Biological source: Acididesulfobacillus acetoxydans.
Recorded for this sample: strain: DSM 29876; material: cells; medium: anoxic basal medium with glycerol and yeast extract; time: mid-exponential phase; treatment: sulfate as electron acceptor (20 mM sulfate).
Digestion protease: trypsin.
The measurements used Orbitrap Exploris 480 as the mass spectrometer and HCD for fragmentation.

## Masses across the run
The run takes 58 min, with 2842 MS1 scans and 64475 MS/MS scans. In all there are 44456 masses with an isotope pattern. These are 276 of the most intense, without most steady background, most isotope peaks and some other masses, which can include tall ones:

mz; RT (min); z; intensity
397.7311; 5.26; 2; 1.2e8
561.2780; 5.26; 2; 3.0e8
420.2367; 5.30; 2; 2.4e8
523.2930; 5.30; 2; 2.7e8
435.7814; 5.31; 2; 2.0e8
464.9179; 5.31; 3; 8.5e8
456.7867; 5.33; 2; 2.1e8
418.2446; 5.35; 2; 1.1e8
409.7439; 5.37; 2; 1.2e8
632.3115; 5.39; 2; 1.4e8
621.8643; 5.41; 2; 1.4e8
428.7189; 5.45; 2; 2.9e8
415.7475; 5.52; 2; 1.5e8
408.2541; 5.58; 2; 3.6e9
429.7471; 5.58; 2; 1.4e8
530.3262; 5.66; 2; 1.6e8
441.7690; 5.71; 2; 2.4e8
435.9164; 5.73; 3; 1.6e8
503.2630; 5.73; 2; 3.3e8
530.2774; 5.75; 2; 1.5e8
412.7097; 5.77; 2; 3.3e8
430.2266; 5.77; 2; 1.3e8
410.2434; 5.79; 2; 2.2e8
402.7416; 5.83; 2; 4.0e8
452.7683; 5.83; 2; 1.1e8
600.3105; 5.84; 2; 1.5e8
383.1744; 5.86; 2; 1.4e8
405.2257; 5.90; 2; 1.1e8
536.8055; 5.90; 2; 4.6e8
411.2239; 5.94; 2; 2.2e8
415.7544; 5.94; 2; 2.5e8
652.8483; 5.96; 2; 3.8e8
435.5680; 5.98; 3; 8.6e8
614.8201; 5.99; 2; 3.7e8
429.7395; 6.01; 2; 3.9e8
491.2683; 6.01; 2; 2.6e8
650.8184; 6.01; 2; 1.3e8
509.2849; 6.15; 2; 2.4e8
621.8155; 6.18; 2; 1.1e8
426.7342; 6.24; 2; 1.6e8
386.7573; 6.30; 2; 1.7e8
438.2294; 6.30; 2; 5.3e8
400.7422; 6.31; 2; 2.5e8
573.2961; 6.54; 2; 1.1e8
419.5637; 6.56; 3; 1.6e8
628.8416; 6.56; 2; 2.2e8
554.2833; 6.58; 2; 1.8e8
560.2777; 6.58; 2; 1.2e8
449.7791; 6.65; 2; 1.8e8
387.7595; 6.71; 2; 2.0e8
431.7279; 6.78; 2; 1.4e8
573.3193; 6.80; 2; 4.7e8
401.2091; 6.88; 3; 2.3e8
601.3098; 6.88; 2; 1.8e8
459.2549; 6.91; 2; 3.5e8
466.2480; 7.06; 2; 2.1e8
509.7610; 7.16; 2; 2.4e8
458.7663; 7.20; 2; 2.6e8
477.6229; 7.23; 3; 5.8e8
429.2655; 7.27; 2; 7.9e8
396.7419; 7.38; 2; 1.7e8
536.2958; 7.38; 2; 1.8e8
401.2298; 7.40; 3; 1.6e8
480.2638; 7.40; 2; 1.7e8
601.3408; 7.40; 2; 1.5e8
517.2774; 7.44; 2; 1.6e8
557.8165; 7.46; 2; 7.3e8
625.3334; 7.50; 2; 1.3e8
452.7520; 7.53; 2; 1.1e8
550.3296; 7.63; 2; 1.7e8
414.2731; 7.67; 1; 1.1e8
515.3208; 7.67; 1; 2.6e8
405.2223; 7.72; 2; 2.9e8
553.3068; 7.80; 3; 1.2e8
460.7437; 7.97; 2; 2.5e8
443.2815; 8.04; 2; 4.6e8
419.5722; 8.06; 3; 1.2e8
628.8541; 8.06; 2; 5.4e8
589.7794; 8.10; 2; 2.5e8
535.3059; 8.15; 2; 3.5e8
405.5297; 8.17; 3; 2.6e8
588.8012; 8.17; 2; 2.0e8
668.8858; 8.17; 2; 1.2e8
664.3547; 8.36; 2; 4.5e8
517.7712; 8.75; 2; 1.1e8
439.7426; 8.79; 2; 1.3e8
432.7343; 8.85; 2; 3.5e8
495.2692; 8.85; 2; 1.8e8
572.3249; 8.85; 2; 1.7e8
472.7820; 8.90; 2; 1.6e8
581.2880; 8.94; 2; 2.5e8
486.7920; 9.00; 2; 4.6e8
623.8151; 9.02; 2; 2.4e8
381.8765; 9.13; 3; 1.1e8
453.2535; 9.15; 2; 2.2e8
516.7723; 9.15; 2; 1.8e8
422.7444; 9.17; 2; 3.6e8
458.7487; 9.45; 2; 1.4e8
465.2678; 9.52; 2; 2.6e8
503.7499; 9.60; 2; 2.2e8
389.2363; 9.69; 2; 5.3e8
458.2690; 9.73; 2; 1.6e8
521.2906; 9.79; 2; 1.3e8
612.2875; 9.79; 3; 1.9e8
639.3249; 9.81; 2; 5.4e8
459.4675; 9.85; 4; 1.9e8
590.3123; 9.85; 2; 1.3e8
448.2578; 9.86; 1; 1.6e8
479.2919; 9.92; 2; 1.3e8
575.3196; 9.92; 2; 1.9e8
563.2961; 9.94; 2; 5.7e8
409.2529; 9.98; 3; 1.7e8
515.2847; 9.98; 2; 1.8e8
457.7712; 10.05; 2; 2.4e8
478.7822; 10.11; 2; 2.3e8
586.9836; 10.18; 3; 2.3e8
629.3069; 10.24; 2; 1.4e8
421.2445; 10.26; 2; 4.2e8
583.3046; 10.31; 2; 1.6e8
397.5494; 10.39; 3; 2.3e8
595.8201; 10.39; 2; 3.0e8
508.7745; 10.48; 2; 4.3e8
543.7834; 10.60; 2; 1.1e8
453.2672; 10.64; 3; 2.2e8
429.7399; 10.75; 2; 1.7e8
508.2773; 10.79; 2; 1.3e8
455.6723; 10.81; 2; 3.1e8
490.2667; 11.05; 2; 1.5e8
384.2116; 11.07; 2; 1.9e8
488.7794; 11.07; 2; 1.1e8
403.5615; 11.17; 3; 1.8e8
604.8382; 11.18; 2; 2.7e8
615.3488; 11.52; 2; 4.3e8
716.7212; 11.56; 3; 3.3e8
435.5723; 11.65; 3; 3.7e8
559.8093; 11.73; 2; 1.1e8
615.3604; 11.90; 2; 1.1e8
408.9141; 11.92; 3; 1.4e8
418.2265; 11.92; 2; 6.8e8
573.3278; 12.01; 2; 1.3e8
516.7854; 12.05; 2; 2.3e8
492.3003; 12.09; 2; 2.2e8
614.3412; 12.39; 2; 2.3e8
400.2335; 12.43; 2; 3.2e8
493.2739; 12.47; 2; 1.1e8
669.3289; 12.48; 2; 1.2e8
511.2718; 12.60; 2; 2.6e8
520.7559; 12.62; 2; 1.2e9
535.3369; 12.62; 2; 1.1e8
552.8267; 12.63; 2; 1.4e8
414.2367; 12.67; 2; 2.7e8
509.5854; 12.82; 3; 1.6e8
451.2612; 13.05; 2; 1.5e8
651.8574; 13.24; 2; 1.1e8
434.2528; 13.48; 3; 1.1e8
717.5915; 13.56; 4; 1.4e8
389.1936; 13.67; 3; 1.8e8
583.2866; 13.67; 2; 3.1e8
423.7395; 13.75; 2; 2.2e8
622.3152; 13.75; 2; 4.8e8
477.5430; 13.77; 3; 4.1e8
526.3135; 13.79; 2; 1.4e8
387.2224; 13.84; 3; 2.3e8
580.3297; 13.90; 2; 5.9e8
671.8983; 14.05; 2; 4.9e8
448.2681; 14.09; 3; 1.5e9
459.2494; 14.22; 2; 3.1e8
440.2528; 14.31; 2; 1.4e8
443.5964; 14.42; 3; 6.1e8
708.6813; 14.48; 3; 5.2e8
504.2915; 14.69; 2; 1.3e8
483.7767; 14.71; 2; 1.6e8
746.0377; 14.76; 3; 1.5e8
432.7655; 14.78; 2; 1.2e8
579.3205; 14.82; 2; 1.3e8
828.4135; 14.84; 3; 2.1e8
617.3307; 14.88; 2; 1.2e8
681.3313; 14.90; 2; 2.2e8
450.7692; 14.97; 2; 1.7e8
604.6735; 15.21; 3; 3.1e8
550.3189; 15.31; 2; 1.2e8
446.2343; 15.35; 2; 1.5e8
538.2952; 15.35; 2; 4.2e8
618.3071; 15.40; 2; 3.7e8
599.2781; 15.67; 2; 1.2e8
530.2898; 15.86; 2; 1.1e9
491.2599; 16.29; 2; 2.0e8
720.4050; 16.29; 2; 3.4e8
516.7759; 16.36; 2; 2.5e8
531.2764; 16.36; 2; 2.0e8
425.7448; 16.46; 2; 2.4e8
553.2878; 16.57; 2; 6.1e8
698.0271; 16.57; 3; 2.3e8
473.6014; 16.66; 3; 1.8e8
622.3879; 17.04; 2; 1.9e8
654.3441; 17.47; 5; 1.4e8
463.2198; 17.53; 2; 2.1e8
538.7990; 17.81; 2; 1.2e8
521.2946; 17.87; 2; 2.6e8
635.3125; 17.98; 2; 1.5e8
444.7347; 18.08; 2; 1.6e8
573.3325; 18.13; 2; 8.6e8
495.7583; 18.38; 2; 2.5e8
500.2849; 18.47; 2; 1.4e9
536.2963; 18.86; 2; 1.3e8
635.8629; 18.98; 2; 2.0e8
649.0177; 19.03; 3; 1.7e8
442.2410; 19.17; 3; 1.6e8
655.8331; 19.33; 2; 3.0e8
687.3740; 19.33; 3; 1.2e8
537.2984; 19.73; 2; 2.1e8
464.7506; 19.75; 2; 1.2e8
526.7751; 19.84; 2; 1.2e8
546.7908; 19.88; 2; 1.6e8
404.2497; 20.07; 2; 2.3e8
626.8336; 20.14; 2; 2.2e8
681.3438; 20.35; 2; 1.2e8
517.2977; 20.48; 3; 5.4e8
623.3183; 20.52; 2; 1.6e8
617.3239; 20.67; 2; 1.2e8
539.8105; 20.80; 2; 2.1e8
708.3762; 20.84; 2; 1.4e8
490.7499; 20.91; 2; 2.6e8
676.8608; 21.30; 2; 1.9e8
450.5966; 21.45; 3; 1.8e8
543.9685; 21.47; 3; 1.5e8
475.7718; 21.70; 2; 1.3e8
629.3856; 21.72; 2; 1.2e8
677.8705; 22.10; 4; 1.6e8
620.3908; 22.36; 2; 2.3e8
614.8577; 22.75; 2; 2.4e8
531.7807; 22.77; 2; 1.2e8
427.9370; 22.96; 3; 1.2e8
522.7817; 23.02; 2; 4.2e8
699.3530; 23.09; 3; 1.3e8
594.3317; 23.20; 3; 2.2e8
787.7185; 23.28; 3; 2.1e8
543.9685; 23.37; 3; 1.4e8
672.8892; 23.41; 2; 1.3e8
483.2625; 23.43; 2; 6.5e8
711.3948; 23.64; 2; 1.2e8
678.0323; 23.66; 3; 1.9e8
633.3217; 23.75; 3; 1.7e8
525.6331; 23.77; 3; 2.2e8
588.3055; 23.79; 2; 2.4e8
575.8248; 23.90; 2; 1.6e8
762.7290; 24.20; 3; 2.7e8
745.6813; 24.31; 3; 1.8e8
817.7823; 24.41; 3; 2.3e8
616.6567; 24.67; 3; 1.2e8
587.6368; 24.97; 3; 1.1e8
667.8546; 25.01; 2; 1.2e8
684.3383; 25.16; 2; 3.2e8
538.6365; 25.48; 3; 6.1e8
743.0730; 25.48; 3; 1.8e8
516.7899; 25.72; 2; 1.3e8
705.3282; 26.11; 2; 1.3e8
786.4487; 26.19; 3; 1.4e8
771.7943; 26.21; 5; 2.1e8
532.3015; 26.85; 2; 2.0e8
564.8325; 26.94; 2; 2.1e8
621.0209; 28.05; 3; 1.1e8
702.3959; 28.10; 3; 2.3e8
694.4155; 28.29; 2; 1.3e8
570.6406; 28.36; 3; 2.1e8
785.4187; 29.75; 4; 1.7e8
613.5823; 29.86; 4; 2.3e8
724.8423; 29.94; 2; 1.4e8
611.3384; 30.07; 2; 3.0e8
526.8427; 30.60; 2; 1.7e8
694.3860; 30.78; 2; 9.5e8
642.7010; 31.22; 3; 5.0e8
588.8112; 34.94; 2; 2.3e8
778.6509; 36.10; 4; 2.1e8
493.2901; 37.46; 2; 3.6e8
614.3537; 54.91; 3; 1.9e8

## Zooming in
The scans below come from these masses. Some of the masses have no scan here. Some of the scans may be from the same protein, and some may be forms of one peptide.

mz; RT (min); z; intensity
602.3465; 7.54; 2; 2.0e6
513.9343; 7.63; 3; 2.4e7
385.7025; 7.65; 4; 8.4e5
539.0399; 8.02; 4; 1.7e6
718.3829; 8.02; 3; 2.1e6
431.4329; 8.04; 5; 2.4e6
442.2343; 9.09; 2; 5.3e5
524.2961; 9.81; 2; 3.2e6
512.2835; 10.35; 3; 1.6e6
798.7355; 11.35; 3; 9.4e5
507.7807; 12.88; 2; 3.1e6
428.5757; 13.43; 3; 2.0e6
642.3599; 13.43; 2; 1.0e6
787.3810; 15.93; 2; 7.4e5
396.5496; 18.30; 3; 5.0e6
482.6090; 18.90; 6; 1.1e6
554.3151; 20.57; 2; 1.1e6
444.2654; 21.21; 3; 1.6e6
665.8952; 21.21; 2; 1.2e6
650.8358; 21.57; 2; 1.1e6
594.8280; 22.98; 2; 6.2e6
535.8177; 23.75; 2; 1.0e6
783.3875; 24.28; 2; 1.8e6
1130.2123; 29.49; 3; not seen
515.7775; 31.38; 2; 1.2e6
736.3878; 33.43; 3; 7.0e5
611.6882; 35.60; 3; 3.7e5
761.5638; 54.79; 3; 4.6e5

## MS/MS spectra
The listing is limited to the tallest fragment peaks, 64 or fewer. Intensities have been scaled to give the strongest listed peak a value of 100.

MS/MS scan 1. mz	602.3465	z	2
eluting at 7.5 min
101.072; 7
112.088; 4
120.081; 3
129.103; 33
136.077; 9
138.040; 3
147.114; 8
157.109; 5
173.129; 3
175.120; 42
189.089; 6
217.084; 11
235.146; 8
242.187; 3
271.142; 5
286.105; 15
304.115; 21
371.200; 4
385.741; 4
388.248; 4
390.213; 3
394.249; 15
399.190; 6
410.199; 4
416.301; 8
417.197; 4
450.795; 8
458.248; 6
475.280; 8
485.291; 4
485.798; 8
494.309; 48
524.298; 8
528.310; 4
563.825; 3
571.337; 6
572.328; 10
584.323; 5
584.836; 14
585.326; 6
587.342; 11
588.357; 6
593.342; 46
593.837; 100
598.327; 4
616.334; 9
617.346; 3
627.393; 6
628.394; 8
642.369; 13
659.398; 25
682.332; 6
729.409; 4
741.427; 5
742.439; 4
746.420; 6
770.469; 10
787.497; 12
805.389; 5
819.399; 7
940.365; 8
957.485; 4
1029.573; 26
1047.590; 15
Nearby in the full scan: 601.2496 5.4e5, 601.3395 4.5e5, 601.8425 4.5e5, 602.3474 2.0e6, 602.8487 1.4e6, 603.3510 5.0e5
Identified fragments: 175.120 y(1) | 388.248 y(3) | 475.280 y(4) | 588.357 y(5) | 659.398 y(6) | 787.497 y(7) | 394.249 y(7)++ | 450.795 y(8)++ | 494.309 y(9)++ | 217.084 b(2) | 304.115 b(3) | 417.197 b(4) | 616.334 b(6) | 729.409 b(7) | 1029.573 b(10) | 157.109 y(1)-H2O | 458.248 y(4)-NH3 | 571.337 y(5)-NH3 | 642.369 y(6)-NH3 | 770.469 y(7)-NH3 | 385.741 y(7)-NH3++ | 485.798 y(9)-NH3++ | 286.105 b(3)-H2O | 399.190 b(4)-H2O | 598.327 b(6)-H2O | 189.089 a(2) | 593.342 precursor-H2O++ | 593.837 precursor-NH3++ | 242.187 internal IK | 112.088 imm R-NH3
Peptide candidates:
* SESIKALSGRR | 0.99
Source protein: CRISPR-associated protein Csh2 (DEACI_0126, A0A8S0XCT7)

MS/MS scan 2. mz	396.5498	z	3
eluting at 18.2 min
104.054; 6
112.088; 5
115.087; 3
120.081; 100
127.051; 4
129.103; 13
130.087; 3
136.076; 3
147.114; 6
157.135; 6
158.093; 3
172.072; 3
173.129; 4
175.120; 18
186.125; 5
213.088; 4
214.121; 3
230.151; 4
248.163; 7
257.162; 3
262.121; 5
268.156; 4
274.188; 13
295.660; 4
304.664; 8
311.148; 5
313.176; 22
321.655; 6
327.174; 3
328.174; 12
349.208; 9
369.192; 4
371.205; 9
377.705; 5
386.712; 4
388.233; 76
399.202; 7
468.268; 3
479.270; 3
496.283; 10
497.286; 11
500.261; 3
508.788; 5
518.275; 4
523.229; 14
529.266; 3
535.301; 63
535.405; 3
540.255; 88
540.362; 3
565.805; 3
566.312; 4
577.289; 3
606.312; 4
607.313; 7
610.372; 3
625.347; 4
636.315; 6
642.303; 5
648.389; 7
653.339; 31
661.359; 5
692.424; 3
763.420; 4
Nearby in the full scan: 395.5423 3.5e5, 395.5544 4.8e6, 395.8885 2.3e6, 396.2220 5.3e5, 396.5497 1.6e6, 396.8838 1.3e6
Identified fragments: 175.120 y(1) | 274.188 y(2) | 388.233 y(3) | 535.301 y(4) | 268.156 y(4)++ | 648.389 y(5) | 763.420 y(6) | 508.788 y(8)++ | 565.805 y(9)++ | 172.072 b(2) | 328.174 b(3) | 540.255 b(5) | 653.339 b(6) | 327.174 b(6)++ | 158.093 y(1)-NH3 | 257.162 y(2)-NH3 | 371.205 y(3)-NH3 | 518.275 y(4)-NH3 | 311.148 b(3)-NH3 | 523.229 b(5)-NH3 | 262.121 b(5)-NH3++ | 636.315 b(6)-NH3 | 625.347 a(6) | 186.125 internal NV-CO | 213.088 internal PD | 214.121 internal NV | 369.192 internal RPD | 112.088 imm R-NH3 | 120.081 imm F
Peptide candidates:
* GNRPDLFNVR | 0.99
Source protein: Hydantoin utilization protein A (DEACI_1481, A0A8S0W2N5)

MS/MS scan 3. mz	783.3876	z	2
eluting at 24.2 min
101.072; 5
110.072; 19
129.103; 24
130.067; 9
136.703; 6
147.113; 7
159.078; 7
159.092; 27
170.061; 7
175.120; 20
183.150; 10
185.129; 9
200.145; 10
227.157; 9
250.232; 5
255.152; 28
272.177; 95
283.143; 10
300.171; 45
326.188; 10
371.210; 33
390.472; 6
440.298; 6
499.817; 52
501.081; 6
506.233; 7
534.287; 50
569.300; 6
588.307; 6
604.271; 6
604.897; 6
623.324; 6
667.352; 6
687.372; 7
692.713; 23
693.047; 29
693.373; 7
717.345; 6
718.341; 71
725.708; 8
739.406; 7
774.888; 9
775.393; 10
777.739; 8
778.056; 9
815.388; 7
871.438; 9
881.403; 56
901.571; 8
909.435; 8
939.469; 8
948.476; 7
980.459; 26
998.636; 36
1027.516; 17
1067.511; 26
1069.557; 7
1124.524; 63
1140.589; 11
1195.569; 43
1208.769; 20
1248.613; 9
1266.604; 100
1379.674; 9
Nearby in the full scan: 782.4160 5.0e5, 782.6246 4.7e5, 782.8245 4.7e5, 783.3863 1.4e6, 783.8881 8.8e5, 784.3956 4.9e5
Identified fragments: 175.120 y(1) | 718.341 y(6) | 881.403 y(7) | 980.459 y(8) | 1067.511 y(9) | 1124.524 y(10) | 1195.569 y(11) | 1266.604 y(12) | 1379.674 y(13) | 300.171 b(2) | 371.210 b(3) | 604.271 y(5)-NH3 | 1248.613 y(12)-H2O | 667.352 b(7)-H2O | 272.177 a(2) | 774.888 precursor-NH3++ | 185.129 internal LA | 159.092 imm W | 775.393 precursor-NH3++ isotope
Peptide candidates:
* WLAAGSVYPSETER | 0.99
Source protein: 6-phosphogluconate dehydrogenase C-terminal domain-like (DEACI_0552, A0A8S0W1U4)

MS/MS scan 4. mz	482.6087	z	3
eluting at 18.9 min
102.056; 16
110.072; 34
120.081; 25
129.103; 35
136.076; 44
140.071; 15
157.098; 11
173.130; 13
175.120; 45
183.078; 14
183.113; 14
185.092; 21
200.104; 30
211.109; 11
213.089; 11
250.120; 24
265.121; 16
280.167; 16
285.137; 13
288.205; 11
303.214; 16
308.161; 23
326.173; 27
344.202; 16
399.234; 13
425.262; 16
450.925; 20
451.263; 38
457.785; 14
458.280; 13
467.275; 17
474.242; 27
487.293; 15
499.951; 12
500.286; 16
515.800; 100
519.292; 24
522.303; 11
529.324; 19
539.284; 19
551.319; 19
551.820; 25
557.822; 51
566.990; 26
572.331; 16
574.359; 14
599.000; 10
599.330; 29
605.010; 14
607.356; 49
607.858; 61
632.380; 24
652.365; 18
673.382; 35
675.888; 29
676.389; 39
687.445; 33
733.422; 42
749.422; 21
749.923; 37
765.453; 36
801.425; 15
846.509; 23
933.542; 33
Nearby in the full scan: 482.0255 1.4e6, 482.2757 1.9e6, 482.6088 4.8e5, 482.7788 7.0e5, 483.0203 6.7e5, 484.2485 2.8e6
Identified fragments: 175.120 y(1) | 303.214 y(2) | 519.292 y(4) | 632.380 y(5) | 733.422 y(6) | 846.509 y(7) | 933.542 y(8) | 467.275 y(8)++ | 515.800 y(9)++ | 551.319 y(10)++ | 607.858 y(11)++ | 213.089 b(2)-H2O | 326.173 b(3)-H2O | 102.056 a(1) | 551.820 y(10)++ isotope
Peptide candidates:
* ETLAPSLTLSEKR picked at isotope +1 | 0.99
Source protein: Nuclease SbcCD subunit D (sbcD, A0A8S0WEC3)

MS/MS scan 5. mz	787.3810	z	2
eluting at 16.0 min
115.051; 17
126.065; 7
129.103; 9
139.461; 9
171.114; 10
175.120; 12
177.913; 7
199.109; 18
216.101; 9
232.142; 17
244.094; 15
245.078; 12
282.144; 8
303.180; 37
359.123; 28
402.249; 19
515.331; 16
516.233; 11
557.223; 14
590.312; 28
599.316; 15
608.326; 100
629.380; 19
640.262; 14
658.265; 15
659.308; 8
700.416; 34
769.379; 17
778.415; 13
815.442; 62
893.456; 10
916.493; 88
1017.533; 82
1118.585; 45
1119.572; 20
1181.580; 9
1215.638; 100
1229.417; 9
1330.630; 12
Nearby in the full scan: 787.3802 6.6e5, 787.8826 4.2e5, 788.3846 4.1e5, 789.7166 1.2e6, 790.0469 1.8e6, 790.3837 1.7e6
Identified fragments: 175.120 y(1) | 232.142 y(2) | 303.180 y(3) | 402.249 y(4) | 515.331 y(5) | 629.380 y(6) | 700.416 y(7) | 815.442 y(8) | 916.493 y(9) | 1017.533 y(10) | 1118.585 y(11) | 1215.638 y(12) | 608.326 y(12)++ | 115.051 b(2) | 244.094 b(3) | 359.123 b(4) | 557.223 b(6) | 658.265 b(7) | 599.316 y(12)-H2O++ | 640.262 b(7)-H2O | 216.101 a(3) | 171.114 internal VA | 199.109 internal PT | 245.078 internal ED | 516.233 internal PTTTD
Peptide candidates:
* GGEDPTTTDANLVAGR | 0.99
Source protein: Hydantoin utilization protein A (DEACI_1481, A0A8S0W2N5)

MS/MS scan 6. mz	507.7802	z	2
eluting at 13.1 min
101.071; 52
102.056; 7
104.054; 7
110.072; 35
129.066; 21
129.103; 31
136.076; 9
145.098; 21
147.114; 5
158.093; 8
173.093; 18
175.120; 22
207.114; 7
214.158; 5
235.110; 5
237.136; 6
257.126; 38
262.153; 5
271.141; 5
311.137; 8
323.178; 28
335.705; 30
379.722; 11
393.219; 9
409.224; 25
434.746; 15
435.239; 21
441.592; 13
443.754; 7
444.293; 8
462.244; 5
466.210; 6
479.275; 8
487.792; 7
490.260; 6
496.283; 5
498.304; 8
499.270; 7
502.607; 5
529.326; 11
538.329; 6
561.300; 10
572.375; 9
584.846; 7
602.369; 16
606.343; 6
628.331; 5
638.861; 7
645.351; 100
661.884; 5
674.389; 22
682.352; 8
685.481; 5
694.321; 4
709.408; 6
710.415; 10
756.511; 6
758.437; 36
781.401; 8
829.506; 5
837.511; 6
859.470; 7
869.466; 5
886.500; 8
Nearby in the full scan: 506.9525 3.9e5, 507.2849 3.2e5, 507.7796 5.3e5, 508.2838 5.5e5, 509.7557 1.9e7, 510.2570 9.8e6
Identified fragments: 175.120 y(1) | 262.153 y(2) | 409.224 y(3) | 645.351 y(5) | 323.178 y(5)++ | 758.437 y(6) | 379.722 y(6)++ | 886.500 y(7) | 443.754 y(7)++ | 479.275 y(8)++ | 129.066 b(2) | 257.126 b(3) | 606.343 b(6) | 158.093 y(1)-NH3 | 628.331 y(5)-NH3 | 869.466 y(7)-NH3 | 434.746 y(7)-H2O++ | 435.239 y(7)-NH3++ | 101.071 a(2) | 499.270 precursor-NH3++ | 207.114 internal FS-CO | 235.110 internal FS | 237.136 internal HV | 110.072 imm H
Peptide candidates:
* GAQIHVFSR | 0.99
Source protein: Class II Aldolase and Adducin N-terminal domain protein (DEACI_0872, A0A8S0W9M7)

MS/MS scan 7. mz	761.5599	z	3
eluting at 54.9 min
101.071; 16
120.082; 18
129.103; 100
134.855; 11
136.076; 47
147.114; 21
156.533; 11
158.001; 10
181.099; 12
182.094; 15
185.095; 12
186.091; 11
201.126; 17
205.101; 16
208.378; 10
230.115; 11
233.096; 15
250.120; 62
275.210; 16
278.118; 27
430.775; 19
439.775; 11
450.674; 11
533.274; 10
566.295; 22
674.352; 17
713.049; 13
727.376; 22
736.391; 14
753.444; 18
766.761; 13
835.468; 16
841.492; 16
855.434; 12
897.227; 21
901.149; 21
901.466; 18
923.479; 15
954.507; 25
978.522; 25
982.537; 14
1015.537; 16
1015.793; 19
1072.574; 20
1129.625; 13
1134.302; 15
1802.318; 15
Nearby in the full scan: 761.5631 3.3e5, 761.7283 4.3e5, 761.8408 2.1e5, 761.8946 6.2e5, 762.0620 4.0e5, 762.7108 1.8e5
Identified fragments: no assignments
Peptide candidates: not identified

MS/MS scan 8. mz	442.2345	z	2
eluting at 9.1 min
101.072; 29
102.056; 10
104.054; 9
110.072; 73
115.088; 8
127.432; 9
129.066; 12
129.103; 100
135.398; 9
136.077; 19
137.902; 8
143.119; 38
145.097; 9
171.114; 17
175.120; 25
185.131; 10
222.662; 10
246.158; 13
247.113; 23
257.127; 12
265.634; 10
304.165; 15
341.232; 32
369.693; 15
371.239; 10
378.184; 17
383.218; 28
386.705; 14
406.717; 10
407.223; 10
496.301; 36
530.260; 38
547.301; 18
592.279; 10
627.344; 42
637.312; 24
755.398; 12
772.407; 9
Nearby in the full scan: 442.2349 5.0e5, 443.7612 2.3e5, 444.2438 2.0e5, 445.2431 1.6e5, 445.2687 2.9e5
Identified fragments: 175.120 y(1) | 246.158 y(2) | 383.218 y(3) | 496.301 y(4) | 627.344 y(5) | 755.398 y(6) | 406.717 y(7)++ | 129.066 b(2) | 257.127 b(3) | 369.693 y(6)-NH3++ | 101.072 a(2) | 104.054 imm M | 110.072 imm H | 407.223 y(7)++ isotope
Peptide candidates:
* AGQMLHAR | 0.99
Source protein: RNA pseudouridylate synthase (DEACI_0152, A0A8S0WHQ4)

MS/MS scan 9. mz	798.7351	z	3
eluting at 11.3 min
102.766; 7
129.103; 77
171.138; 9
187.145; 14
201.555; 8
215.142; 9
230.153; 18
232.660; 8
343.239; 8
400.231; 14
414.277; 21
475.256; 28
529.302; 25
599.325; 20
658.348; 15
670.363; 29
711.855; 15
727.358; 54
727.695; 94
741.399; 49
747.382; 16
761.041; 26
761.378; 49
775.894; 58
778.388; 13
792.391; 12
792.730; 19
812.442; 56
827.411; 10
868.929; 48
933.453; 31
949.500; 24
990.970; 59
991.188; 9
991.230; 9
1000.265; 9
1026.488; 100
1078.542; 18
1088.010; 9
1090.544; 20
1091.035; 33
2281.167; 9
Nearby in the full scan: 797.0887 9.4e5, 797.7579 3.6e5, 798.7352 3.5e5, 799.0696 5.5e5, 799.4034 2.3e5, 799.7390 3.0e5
Identified fragments: 400.231 y(4) | 599.325 y(6) | 670.363 y(7) | 741.399 y(8) | 812.442 y(9) | 949.500 y(10) | 475.256 y(10)++ | 1078.542 y(11) | 711.855 y(14)++ | 747.382 y(15)++ | 775.894 y(16)++ | 868.929 y(17)++ | 933.453 y(18)++ | 990.970 y(19)++ | 1090.544 y(21)++ | 727.358 y(21)+++ | 761.041 y(22)+++ | 215.142 b(2) | 343.239 b(3) | 414.277 b(4) | 529.302 b(5) | 658.348 b(6) | 827.411 b(15)++ | 1026.488 b(20)++ | 187.145 a(2) | 792.730 precursor-H2O+++ | 230.153 internal TK | 727.695 y(21)+++ isotope | 761.378 y(22)+++ isotope
Peptide candidates:
* LTKADEWGASEKEHAAAAQGPAR | 0.99
Source protein: RNA pseudouridylate synthase (DEACI_0152, A0A8S0WHQ4)

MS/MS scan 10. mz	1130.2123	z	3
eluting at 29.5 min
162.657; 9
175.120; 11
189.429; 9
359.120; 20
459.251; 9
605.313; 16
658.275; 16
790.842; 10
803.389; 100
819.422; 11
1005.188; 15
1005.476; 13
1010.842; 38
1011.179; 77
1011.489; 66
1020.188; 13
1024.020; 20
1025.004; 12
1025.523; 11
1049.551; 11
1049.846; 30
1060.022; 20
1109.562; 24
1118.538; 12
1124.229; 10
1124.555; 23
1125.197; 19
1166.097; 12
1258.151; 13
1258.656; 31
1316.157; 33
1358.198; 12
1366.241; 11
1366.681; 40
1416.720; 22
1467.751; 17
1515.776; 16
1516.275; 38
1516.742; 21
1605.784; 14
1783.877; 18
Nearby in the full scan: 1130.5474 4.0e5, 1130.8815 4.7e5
Compared with scan 5, this peptide measures about 1814.87 Da heavier. Shared peaks include that scan's b(4), b(7) and y(1). Shifted by that mass, divided by the ion's charge: scan 5's y(12)++ to 1515.776 (y(28)++ here).
Identified fragments: 175.120 y(1) | 605.313 y(5) | 819.422 y(7) | 1605.784 y(14) | 803.389 y(14)++ | 1024.020 y(18)++ | 1258.151 y(23)++ | 1416.720 y(26)++ | 1515.776 y(28)++ | 359.120 b(4) | 658.275 b(7) | 1783.877 b(18) | 1124.229 precursor-H2O+++ | 1124.555 precursor-NH3+++ | 1258.656 y(23)++ isotope | 1516.275 y(28)++ isotope
Peptide candidates:
* GGEDPTTTDANLVAGRLDPGNFENKVDMEAVR | 0.90
Source protein: Hydantoin utilization protein A (DEACI_1481, A0A8S0W2N5)

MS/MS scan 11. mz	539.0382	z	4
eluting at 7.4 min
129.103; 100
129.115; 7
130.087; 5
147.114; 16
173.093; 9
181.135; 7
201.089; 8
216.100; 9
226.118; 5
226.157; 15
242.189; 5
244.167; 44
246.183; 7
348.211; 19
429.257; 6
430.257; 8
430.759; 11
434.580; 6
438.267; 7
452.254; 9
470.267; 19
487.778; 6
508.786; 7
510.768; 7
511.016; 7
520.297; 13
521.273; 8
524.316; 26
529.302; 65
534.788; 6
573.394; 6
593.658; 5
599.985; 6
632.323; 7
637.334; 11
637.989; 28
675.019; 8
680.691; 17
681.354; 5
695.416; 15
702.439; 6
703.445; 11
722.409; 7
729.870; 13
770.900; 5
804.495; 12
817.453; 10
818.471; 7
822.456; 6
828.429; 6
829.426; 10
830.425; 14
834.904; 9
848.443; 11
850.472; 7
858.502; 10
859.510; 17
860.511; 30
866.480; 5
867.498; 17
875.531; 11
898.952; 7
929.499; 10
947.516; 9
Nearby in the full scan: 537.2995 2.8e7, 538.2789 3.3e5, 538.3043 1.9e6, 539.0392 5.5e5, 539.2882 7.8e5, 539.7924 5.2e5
Identified fragments: 147.114 y(1) | 244.167 y(2) | 470.267 y(4) | 695.416 y(6) | 348.211 y(6)++ | 637.989 y(16)+++ | 680.691 y(17)+++ | 510.768 y(17)++++ | 242.189 b(2) | 729.870 b(12)++ | 637.334 b(16)+++ | 129.103 y(1)-H2O | 130.087 y(1)-NH3 | 226.157 y(2)-H2O | 452.254 y(4)-H2O | 534.788 precursor-NH3++++ | 511.016 y(17)++++ isotope
Peptide candidates:
* LKDEKGKDQTWEPKPEPK | 0.90
Source protein: CRISPR-associated protein Csh2 (DEACI_0126, A0A8S0XCT7)

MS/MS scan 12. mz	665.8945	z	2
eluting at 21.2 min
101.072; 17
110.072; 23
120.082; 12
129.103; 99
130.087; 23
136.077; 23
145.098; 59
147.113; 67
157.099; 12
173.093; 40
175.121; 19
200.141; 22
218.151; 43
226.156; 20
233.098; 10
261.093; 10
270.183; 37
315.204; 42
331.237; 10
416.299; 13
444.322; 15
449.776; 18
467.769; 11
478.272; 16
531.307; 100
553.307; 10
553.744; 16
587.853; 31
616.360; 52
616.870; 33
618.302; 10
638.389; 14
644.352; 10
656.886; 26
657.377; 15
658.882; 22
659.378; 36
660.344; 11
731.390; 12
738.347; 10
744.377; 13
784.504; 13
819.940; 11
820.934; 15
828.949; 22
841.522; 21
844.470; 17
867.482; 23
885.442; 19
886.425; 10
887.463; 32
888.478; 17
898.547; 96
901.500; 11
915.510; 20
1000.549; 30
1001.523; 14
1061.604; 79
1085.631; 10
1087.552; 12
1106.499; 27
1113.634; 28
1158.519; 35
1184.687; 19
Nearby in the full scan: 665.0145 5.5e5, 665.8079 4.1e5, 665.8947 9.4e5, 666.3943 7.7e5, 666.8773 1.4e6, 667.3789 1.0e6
Identified fragments: 147.113 y(1) | 218.151 y(2) | 331.237 y(3) | 444.322 y(4) | 784.504 y(7) | 841.522 y(8) | 898.547 y(9) | 449.776 y(9)++ | 1061.604 y(10) | 531.307 y(10)++ | 587.853 y(11)++ | 616.360 y(12)++ | 157.099 b(2) | 270.183 b(3) | 644.352 b(7) | 887.463 b(9) | 1000.549 b(10) | 1113.634 b(11) | 1184.687 b(12) | 130.087 y(1)-NH3 | 200.141 y(2)-H2O | 129.103 a(2) | 656.886 precursor-H2O++ | 657.377 precursor-NH3++ | 226.156 internal PK | 638.389 internal PKDILA | 136.077 imm Y
Peptide candidates:
* VGIYGGPKDILAK | 0.99
Source protein: Elongator protein 3/MiaB/NifB (DEACI_1031, A0A8S0W266)

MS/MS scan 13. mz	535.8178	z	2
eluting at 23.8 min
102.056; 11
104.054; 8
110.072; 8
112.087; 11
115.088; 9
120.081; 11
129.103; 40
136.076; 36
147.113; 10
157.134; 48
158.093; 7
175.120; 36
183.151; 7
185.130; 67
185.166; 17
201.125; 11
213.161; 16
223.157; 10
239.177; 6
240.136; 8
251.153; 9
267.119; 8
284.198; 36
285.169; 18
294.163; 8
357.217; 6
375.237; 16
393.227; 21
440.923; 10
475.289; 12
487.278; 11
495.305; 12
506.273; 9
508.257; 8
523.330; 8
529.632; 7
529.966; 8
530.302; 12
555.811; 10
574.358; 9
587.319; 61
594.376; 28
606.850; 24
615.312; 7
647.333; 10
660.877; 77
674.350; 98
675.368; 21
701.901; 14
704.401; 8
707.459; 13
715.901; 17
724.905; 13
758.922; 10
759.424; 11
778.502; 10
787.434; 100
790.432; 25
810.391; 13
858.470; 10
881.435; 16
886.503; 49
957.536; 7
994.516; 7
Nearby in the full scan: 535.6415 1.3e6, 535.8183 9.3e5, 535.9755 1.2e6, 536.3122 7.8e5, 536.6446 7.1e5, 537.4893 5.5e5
Identified fragments: 175.120 y(1) | 375.237 y(3) | 587.319 y(5) | 294.163 y(5)++ | 674.350 y(6) | 787.434 y(7) | 886.503 y(8) | 185.130 b(2) | 284.198 b(3) | 158.093 y(1)-NH3 | 157.134 a(2) | 185.166 internal LV-CO | 201.125 internal LS | 213.161 internal LV | 112.087 imm R-NH3
Peptide candidates:
* ALVLSPDLSR | 0.99
Source protein: DNA-directed DNA polymerase (DEACI_1974, A0A8S0WPZ3)
Another precursor seems to contribute: AGRPLVLAYRDFAR (3+), giving 285.169 b(3) | 393.227 y(3) | 495.305 b(5) | 508.257 y(4) | 594.376 b(6) | 707.459 b(7) | 778.502 b(8)

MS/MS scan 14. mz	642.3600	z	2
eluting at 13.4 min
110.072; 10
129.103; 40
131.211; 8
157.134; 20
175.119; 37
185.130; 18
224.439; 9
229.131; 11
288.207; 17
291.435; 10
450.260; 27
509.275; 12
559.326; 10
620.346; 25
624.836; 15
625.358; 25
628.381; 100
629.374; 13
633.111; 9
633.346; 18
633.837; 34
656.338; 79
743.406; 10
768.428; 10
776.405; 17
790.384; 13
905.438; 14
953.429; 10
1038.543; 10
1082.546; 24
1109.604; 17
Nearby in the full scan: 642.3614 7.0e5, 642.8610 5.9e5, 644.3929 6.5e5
Identified fragments: 175.119 y(1) | 628.381 y(6) | 743.406 y(7) | 450.260 y(8)++ | 185.130 b(2) | 656.338 b(6) | 1109.604 b(11) | 229.131 y(2)-NH3 | 157.134 a(2) | 633.346 precursor-H2O++ | 633.837 precursor-NH3++
Peptide candidates:
* ALAERDPLTAAR | 0.99
Source protein: tRNA dimethylallyltransferase (miaA, A0A8S0XXT5)

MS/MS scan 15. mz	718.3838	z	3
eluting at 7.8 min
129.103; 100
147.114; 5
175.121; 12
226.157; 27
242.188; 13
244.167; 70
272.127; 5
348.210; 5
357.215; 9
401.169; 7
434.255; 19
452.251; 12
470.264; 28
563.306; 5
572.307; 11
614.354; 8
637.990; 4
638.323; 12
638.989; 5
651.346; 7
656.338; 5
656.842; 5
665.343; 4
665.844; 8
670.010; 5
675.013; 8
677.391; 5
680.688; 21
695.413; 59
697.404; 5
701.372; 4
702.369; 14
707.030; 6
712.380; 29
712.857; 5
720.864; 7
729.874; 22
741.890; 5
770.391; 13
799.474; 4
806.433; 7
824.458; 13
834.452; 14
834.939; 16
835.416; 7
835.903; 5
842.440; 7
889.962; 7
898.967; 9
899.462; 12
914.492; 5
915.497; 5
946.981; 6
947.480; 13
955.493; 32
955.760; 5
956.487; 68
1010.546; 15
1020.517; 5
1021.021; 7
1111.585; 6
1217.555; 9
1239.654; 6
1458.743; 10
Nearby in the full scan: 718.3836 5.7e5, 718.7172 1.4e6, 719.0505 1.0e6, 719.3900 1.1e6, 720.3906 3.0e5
The same neutral mass as scan 11, at another charge and at about the same time. The peaks in common include that scan's b(12)++, y(1), y(2), y(4), y(6), y(6)++, y(16)+++ and y(17)+++.
Identified fragments: 147.114 y(1) | 244.167 y(2) | 470.264 y(4) | 695.413 y(6) | 348.210 y(6)++ | 824.458 y(7) | 1010.546 y(8) | 1111.585 y(9) | 1239.654 y(10) | 741.890 y(12)++ | 770.391 y(13)++ | 834.452 y(14)++ | 898.967 y(15)++ | 956.487 y(16)++ | 637.990 y(16)+++ | 1020.517 y(17)++ | 680.688 y(17)+++ | 242.188 b(2) | 357.215 b(3) | 614.354 b(5) | 799.474 b(7) | 914.492 b(8) | 572.307 b(10)++ | 665.343 b(11)++ | 1458.743 b(12) | 729.874 b(12)++ | 842.440 b(14)++ | 955.493 b(16)++ | 129.103 y(1)-H2O | 226.157 y(2)-H2O | 452.251 y(4)-H2O | 677.391 y(6)-H2O | 806.433 y(7)-H2O | 889.962 y(15)-H2O++ | 947.480 y(16)-H2O++ | 563.306 b(10)-H2O++ | 656.338 b(11)-H2O++ | 656.842 b(11)-NH3++ | 720.864 b(12)-H2O++ | 946.981 b(16)-NH3++ | 712.380 precursor-H2O+++ | 899.462 y(15)++ isotope | 915.497 b(8) isotope | 1021.021 y(17)++ isotope
Peptide candidates:
* LKDEKGKDQTWEPKPEPK | 0.99
Source protein: CRISPR-associated protein Csh2 (DEACI_0126, A0A8S0XCT7)

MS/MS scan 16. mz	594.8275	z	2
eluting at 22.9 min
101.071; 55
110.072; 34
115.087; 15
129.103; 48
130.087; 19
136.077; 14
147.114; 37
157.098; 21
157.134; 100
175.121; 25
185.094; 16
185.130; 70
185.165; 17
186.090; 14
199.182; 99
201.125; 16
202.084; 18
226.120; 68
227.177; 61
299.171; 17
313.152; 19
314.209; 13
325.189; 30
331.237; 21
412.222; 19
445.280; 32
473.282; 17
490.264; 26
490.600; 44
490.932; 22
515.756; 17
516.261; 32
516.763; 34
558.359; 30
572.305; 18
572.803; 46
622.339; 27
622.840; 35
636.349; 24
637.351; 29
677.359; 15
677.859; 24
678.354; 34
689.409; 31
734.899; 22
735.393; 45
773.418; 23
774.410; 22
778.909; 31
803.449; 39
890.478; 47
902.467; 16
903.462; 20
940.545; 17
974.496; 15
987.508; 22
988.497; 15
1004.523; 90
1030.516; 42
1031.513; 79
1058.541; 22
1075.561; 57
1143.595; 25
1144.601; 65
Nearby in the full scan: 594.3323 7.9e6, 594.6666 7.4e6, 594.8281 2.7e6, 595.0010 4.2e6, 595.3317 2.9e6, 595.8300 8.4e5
Identified fragments: 147.114 y(1) | 331.237 y(3) | 445.280 y(4) | 558.359 y(5) | 689.409 y(6) | 803.449 y(7) | 890.478 y(8) | 1004.523 y(9) | 1075.561 y(10) | 185.130 b(2) | 299.171 b(3) | 129.103 y(1)-H2O | 130.087 y(1)-NH3 | 314.209 y(3)-NH3 | 987.508 y(9)-NH3 | 1058.541 y(10)-NH3 | 157.134 a(2)
Peptide candidates:
* IANSNMLNALK | 0.99
Source protein: Hydantoin utilization protein A (DEACI_1481, A0A8S0W2N5)
Another precursor seems to contribute: ILSPQVLGAEHYQVAR (3+), giving 175.121 y(1) | 227.177 b(2) | 473.282 y(4) | 636.349 y(5) | 1030.516 y(9) | 1143.595 y(10)

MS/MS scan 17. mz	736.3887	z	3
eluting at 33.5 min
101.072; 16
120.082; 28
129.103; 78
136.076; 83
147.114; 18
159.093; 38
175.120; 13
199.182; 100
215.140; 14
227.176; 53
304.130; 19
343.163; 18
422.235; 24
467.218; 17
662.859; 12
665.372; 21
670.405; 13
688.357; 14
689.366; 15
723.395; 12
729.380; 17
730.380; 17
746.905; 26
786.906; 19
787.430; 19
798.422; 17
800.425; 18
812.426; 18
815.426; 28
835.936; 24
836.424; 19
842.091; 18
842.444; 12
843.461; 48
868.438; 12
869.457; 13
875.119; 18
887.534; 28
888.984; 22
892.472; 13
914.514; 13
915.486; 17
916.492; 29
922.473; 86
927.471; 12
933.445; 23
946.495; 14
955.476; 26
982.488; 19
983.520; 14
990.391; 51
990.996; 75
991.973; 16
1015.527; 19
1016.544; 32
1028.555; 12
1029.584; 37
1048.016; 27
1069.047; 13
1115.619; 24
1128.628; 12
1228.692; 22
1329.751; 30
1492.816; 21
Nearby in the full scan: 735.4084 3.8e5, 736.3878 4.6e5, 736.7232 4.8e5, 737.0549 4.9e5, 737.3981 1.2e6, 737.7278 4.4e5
Identified fragments: 147.114 y(1) | 1016.544 y(9) | 1115.619 y(10) | 1228.692 y(11) | 1329.751 y(12) | 665.372 y(12)++ | 1492.816 y(13) | 746.905 y(13)++ | 812.426 y(14)++ | 869.457 y(15)++ | 955.476 y(17)++ | 990.996 y(18)++ | 227.176 b(2) | 129.103 y(1)-H2O | 982.488 y(18)-NH3++ | 199.182 a(2) | 730.380 precursor-H2O+++ | 136.076 imm Y
Peptide candidates:
* ILAGDNMYTLVDEARLGEVK | 0.99
Source protein: H(+)/Cl(-) exchange transporter ClcA (DEACI_0494, A0A8S0X381)

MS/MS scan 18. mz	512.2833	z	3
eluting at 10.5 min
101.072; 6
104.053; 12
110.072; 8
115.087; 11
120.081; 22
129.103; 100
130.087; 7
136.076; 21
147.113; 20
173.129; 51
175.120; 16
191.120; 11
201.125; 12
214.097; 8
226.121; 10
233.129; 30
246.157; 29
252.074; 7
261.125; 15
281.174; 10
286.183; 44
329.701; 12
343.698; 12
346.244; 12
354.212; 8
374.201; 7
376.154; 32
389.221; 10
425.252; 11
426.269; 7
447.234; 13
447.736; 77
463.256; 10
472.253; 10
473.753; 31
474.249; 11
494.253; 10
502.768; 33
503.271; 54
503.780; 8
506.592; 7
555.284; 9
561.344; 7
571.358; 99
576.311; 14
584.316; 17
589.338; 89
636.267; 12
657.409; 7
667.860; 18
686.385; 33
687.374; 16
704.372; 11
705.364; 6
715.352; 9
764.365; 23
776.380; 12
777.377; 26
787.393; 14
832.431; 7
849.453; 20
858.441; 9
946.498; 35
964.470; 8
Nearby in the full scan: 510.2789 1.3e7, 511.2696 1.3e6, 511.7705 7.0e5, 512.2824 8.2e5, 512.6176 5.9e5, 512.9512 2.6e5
Identified fragments: 147.113 y(1) | 346.244 y(3) | 571.358 y(5) | 286.183 y(5)++ | 946.498 y(8) | 473.753 y(8)++ | 555.284 y(9)++ | 667.860 y(11)++ | 201.125 b(2) | 426.269 b(4) | 589.338 b(5) | 686.385 b(6) | 343.698 b(6)++ | 849.453 b(7) | 964.470 b(8) | 129.103 y(1)-H2O | 130.087 y(1)-NH3 | 832.431 b(7)-NH3 | 173.129 a(2) | 561.344 a(5) | 226.121 internal PQ | 233.129 internal PY-CO | 261.125 internal PY | 354.212 internal PQK | 376.154 internal PYD | 389.221 internal KPY | 425.252 internal PQKA | 636.267 internal PYPYD | 101.072 imm Q | 136.076 imm Y
Peptide candidates:
* SLKPYPYDPQKAK | 0.99
Source protein: Glutathione-binding protein GsiB (DEACI_3785, A0A8S0X7J9)

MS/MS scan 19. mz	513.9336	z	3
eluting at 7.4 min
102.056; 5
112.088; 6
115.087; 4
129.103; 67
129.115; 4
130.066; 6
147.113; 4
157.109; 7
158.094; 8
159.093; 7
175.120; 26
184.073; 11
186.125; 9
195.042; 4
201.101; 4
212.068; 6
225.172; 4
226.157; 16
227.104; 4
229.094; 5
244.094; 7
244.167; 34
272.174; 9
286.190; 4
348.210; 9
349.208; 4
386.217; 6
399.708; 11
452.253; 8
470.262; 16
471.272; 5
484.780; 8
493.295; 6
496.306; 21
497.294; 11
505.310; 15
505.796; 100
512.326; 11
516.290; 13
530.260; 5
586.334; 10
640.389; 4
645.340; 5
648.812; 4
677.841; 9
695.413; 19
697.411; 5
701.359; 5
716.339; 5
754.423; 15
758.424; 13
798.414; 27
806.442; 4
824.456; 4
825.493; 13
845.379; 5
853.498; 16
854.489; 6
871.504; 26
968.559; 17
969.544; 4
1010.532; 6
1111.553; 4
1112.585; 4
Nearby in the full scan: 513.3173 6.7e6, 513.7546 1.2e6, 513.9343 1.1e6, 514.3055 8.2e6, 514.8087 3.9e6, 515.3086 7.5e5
Against scan 11, this peptide measures about 613.34 Da lighter. The peaks in common include that scan's y(1), y(2), y(4), y(6) and y(6)++.
Identified fragments: 147.113 y(1) | 244.167 y(2) | 470.262 y(4) | 695.413 y(6) | 348.210 y(6)++ | 824.456 y(7) | 1010.532 y(8) | 677.841 y(11)++ | 186.125 b(2) | 530.260 b(5) | 716.339 b(6) | 845.379 b(7) | 648.812 b(11)++ | 129.103 y(1)-H2O | 226.157 y(2)-H2O | 452.253 y(4)-H2O | 806.442 y(7)-H2O | 102.056 imm E | 159.093 imm W
Peptide candidates:
* GKDQTWEPKPEPK | 0.99
Source protein: CRISPR-associated protein Csh2 (DEACI_0126, A0A8S0XCT7)
Another precursor seems to contribute: NNPDSLNPR (2+), giving 175.120 y(1) | 229.094 b(2) | 272.174 y(2) | 386.217 y(3) | 586.334 y(5) | 701.359 y(6) | 798.414 y(7)

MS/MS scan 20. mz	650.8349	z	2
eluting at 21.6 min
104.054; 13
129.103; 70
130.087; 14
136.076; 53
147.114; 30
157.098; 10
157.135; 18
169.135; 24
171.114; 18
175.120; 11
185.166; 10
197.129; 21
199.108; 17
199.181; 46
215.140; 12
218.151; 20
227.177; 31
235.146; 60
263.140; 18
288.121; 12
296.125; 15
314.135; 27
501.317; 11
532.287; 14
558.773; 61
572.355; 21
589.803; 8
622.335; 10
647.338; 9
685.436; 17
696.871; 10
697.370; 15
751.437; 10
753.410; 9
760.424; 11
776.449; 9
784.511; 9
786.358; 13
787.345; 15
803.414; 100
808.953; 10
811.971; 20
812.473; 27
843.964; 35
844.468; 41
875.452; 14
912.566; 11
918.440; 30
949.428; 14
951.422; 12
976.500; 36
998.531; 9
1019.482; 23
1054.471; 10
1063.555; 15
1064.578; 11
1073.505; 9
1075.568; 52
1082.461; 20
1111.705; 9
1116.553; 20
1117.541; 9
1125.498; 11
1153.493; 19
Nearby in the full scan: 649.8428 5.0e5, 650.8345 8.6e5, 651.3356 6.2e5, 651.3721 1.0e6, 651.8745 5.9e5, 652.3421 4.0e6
Identified fragments: 175.120 y(1) | 803.414 y(7) | 918.440 y(8) | 1019.482 y(9) | 1116.553 y(10) | 558.773 y(10)++ | 157.135 a(2) | 296.125 internal PTD-H2O | 314.135 internal PTD | 104.054 imm M
Peptide candidates:
* AIPTDPGMTLER | 0.90
Source protein: DNA-directed DNA polymerase (DEACI_1974, A0A8S0WPZ3)
Another precursor seems to contribute: YVADM(ox)ELAKQVLATKPR (3+), giving 263.140 b(2) | 501.317 y(4) | 572.355 y(5) | 685.436 y(6) | 784.511 y(7) | 912.566 y(8) | 1111.705 y(10)

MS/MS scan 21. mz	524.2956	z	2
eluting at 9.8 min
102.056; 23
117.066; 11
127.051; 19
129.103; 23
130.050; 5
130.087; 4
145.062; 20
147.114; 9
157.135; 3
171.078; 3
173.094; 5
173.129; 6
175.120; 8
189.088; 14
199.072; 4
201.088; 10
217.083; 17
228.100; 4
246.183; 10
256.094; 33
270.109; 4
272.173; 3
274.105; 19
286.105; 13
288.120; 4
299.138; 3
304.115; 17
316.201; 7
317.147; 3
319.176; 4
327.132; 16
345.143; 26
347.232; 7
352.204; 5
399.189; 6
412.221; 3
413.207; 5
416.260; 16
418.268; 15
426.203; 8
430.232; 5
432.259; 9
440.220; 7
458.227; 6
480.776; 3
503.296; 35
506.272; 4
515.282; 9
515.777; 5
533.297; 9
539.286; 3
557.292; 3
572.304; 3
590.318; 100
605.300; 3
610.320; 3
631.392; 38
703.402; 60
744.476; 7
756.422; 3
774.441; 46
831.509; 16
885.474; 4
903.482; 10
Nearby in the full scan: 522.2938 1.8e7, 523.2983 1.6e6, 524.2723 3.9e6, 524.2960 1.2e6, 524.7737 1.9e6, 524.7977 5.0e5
Against scan 1, this peptide measures about 156.10 Da lighter. Shared peaks include scan 1's b(2), b(3) and y(1). Shifted by that mass, divided by the ion's charge: scan 1's y(4) to 319.176 (y(3) here), y(5) to 432.259 (y(4) here), y(6) to 503.296 (y(5) here), y(7) to 631.392 (y(6) here), y(7)++ to 316.201 (y(6)++ here).
Identified fragments: 175.120 y(1) | 319.176 y(3) | 432.259 y(4) | 503.296 y(5) | 631.392 y(6) | 316.201 y(6)++ | 744.476 y(7) | 831.509 y(8) | 416.260 y(8)++ | 480.776 y(9)++ | 217.083 b(2) | 304.115 b(3) | 199.072 b(2)-H2O | 286.105 b(3)-H2O | 399.189 b(4)-H2O | 189.088 a(2) | 102.056 imm E
Peptide candidates:
* SESIKALSGR | 0.99
Source protein: CRISPR-associated protein Csh2 (DEACI_0126, A0A8S0XCT7)
Another precursor seems to contribute: GSEALGDATVK (2+), giving 145.062 b(2) | 147.114 y(1) | 246.183 y(2) | 274.105 b(3) | 345.143 b(4) | 347.232 y(3) | 418.268 y(4) | 458.227 b(5) | 533.297 y(5) | 590.318 y(6) | 703.402 y(7) | 774.441 y(8) | 903.482 y(9)

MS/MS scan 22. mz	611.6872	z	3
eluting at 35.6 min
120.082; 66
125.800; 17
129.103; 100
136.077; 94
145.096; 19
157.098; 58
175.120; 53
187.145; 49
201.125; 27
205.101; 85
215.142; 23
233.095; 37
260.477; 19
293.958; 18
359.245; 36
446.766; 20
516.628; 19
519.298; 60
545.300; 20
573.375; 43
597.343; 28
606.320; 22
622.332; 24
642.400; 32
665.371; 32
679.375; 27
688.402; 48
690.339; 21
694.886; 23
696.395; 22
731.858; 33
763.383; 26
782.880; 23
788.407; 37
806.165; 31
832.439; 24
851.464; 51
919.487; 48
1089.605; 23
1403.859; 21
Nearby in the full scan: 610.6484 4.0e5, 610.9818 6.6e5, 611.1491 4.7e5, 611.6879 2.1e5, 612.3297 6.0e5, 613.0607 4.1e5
Identified fragments: 175.120 y(1) | 359.245 y(3) | 545.300 y(5) | 201.125 b(2) | 606.320 b(5) | 136.077 imm Y
Peptide candidates:
* VTEYLELRRKEGLAR | 0.60
* TALRLGAEEVSIVYRR | 0.10
* other | 0.30
Source protein: Integrase protein (DEACI_1443, A0A8S0X4I0), if the peptide is right

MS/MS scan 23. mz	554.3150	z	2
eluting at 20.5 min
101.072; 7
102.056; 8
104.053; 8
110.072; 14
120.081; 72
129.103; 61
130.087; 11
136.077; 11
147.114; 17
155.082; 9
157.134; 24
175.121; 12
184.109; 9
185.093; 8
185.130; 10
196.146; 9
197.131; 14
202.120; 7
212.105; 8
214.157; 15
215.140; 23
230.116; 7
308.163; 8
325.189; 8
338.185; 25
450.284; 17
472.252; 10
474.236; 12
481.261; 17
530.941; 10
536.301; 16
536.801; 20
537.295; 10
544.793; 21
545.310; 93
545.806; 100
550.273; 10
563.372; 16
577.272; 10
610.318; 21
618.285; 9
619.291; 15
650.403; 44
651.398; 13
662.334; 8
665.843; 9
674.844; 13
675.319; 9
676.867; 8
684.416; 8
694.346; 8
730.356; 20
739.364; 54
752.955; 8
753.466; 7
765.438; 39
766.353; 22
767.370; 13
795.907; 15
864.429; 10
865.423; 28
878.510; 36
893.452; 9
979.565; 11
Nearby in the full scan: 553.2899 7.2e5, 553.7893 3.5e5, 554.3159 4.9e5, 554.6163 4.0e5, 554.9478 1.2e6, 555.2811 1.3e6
Identified fragments: 147.114 y(1) | 450.284 y(3) | 563.372 y(4) | 650.403 y(5) | 765.438 y(6) | 878.510 y(7) | 979.565 y(8) | 230.116 b(2) | 481.261 b(8)++ | 129.103 y(1)-H2O | 130.087 y(1)-NH3 | 212.105 b(2)-H2O | 325.189 b(3)-H2O | 472.252 b(8)-H2O++ | 101.072 a(1) | 202.120 a(2) | 545.310 precursor-H2O++ | 545.806 precursor-NH3++ | 197.131 internal TL-H2O | 215.140 internal TL | 120.081 imm F
Peptide candidates:
* QTLDSIFRK | 0.99
Source protein: DUF1440 domain-containing protein (DEACI_0773, A0A8S0W899)

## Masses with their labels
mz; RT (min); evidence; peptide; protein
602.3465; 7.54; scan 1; SESIKALSGRR; CRISPR-associated protein Csh2 (A0A8S0XCT7)
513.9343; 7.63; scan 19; GKDQTWEPKPEPK; CRISPR-associated protein Csh2 (A0A8S0XCT7)
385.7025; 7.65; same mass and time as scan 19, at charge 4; GKDQTWEPKPEPK; CRISPR-associated protein Csh2 (A0A8S0XCT7)
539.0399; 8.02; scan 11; LKDEKGKDQTWEPKPEPK; CRISPR-associated protein Csh2 (A0A8S0XCT7)
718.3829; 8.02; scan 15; LKDEKGKDQTWEPKPEPK; CRISPR-associated protein Csh2 (A0A8S0XCT7)
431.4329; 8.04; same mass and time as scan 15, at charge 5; LKDEKGKDQTWEPKPEPK; CRISPR-associated protein Csh2 (A0A8S0XCT7)
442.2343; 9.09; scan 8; AGQMLHAR; RNA pseudouridylate synthase (A0A8S0WHQ4)
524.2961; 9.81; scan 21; SESIKALSGR; CRISPR-associated protein Csh2 (A0A8S0XCT7)
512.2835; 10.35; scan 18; SLKPYPYDPQKAK; Glutathione-binding protein GsiB (A0A8S0X7J9)
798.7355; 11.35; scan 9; LTKADEWGASEKEHAAAAQGPAR; RNA pseudouridylate synthase (A0A8S0WHQ4)
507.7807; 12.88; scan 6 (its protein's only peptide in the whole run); GAQIHVFSR; Class II Aldolase and Adducin N-terminal domain protein (A0A8S0W9M7) (rests on one peptide)
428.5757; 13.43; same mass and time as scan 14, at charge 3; ALAERDPLTAAR; miaA
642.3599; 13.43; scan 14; ALAERDPLTAAR; miaA
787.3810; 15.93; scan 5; GGEDPTTTDANLVAGR; Hydantoin utilization protein A (A0A8S0W2N5)
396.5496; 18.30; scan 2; GNRPDLFNVR; Hydantoin utilization protein A (A0A8S0W2N5)
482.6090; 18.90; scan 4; ETLAPSLTLSEKR picked at isotope +1; sbcD
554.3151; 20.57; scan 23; QTLDSIFRK; DUF1440 domain-containing protein (A0A8S0W899)
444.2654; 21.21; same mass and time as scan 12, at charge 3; VGIYGGPKDILAK; Elongator protein 3/MiaB/NifB (A0A8S0W266)
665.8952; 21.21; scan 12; VGIYGGPKDILAK; Elongator protein 3/MiaB/NifB (A0A8S0W266)
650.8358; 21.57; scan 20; AIPTDPGMTLER; DNA-directed DNA polymerase (A0A8S0WPZ3)
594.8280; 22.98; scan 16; IANSNMLNALK; Hydantoin utilization protein A (A0A8S0W2N5)
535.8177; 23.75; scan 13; ALVLSPDLSR; DNA-directed DNA polymerase (A0A8S0WPZ3)
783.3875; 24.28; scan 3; WLAAGSVYPSETER; 6-phosphogluconate dehydrogenase C-terminal domain-like (A0A8S0W1U4)
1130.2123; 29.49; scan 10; GGEDPTTTDANLVAGRLDPGNFENKVDMEAVR; Hydantoin utilization protein A (A0A8S0W2N5)
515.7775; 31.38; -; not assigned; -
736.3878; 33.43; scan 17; ILAGDNMYTLVDEARLGEVK; H(+)/Cl(-) exchange transporter ClcA (A0A8S0X381)
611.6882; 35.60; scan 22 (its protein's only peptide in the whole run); VTEYLELRRKEGLAR (uncertain); Integrase protein (A0A8S0X4I0), if the peptide is right (rests on one peptide)
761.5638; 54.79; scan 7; not assigned; -

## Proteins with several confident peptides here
- Scans 1, 11, 15, 19 and 21: 4 peptides of CRISPR-associated protein Csh2 (DEACI_0126, A0A8S0XCT7). These scans cover residues 2-12 and 122-139 of its 328 residues.
- Scans 2, 5, 10 and 16: 4 peptides of Hydantoin utilization protein A (DEACI_1481, A0A8S0W2N5). These scans cover residues 92-101, 360-391 and 416-426 of its 680 residues.
- Scans 8 and 9: 2 peptides of RNA pseudouridylate synthase (DEACI_0152, A0A8S0WHQ4). These scans cover residues 21-43 and 366-373 of its 407 residues.
- Scans 13 and 20: 2 peptides of DNA-directed DNA polymerase (DEACI_1974, A0A8S0WPZ3). These scans cover residues 458-479 of its 1247 residues.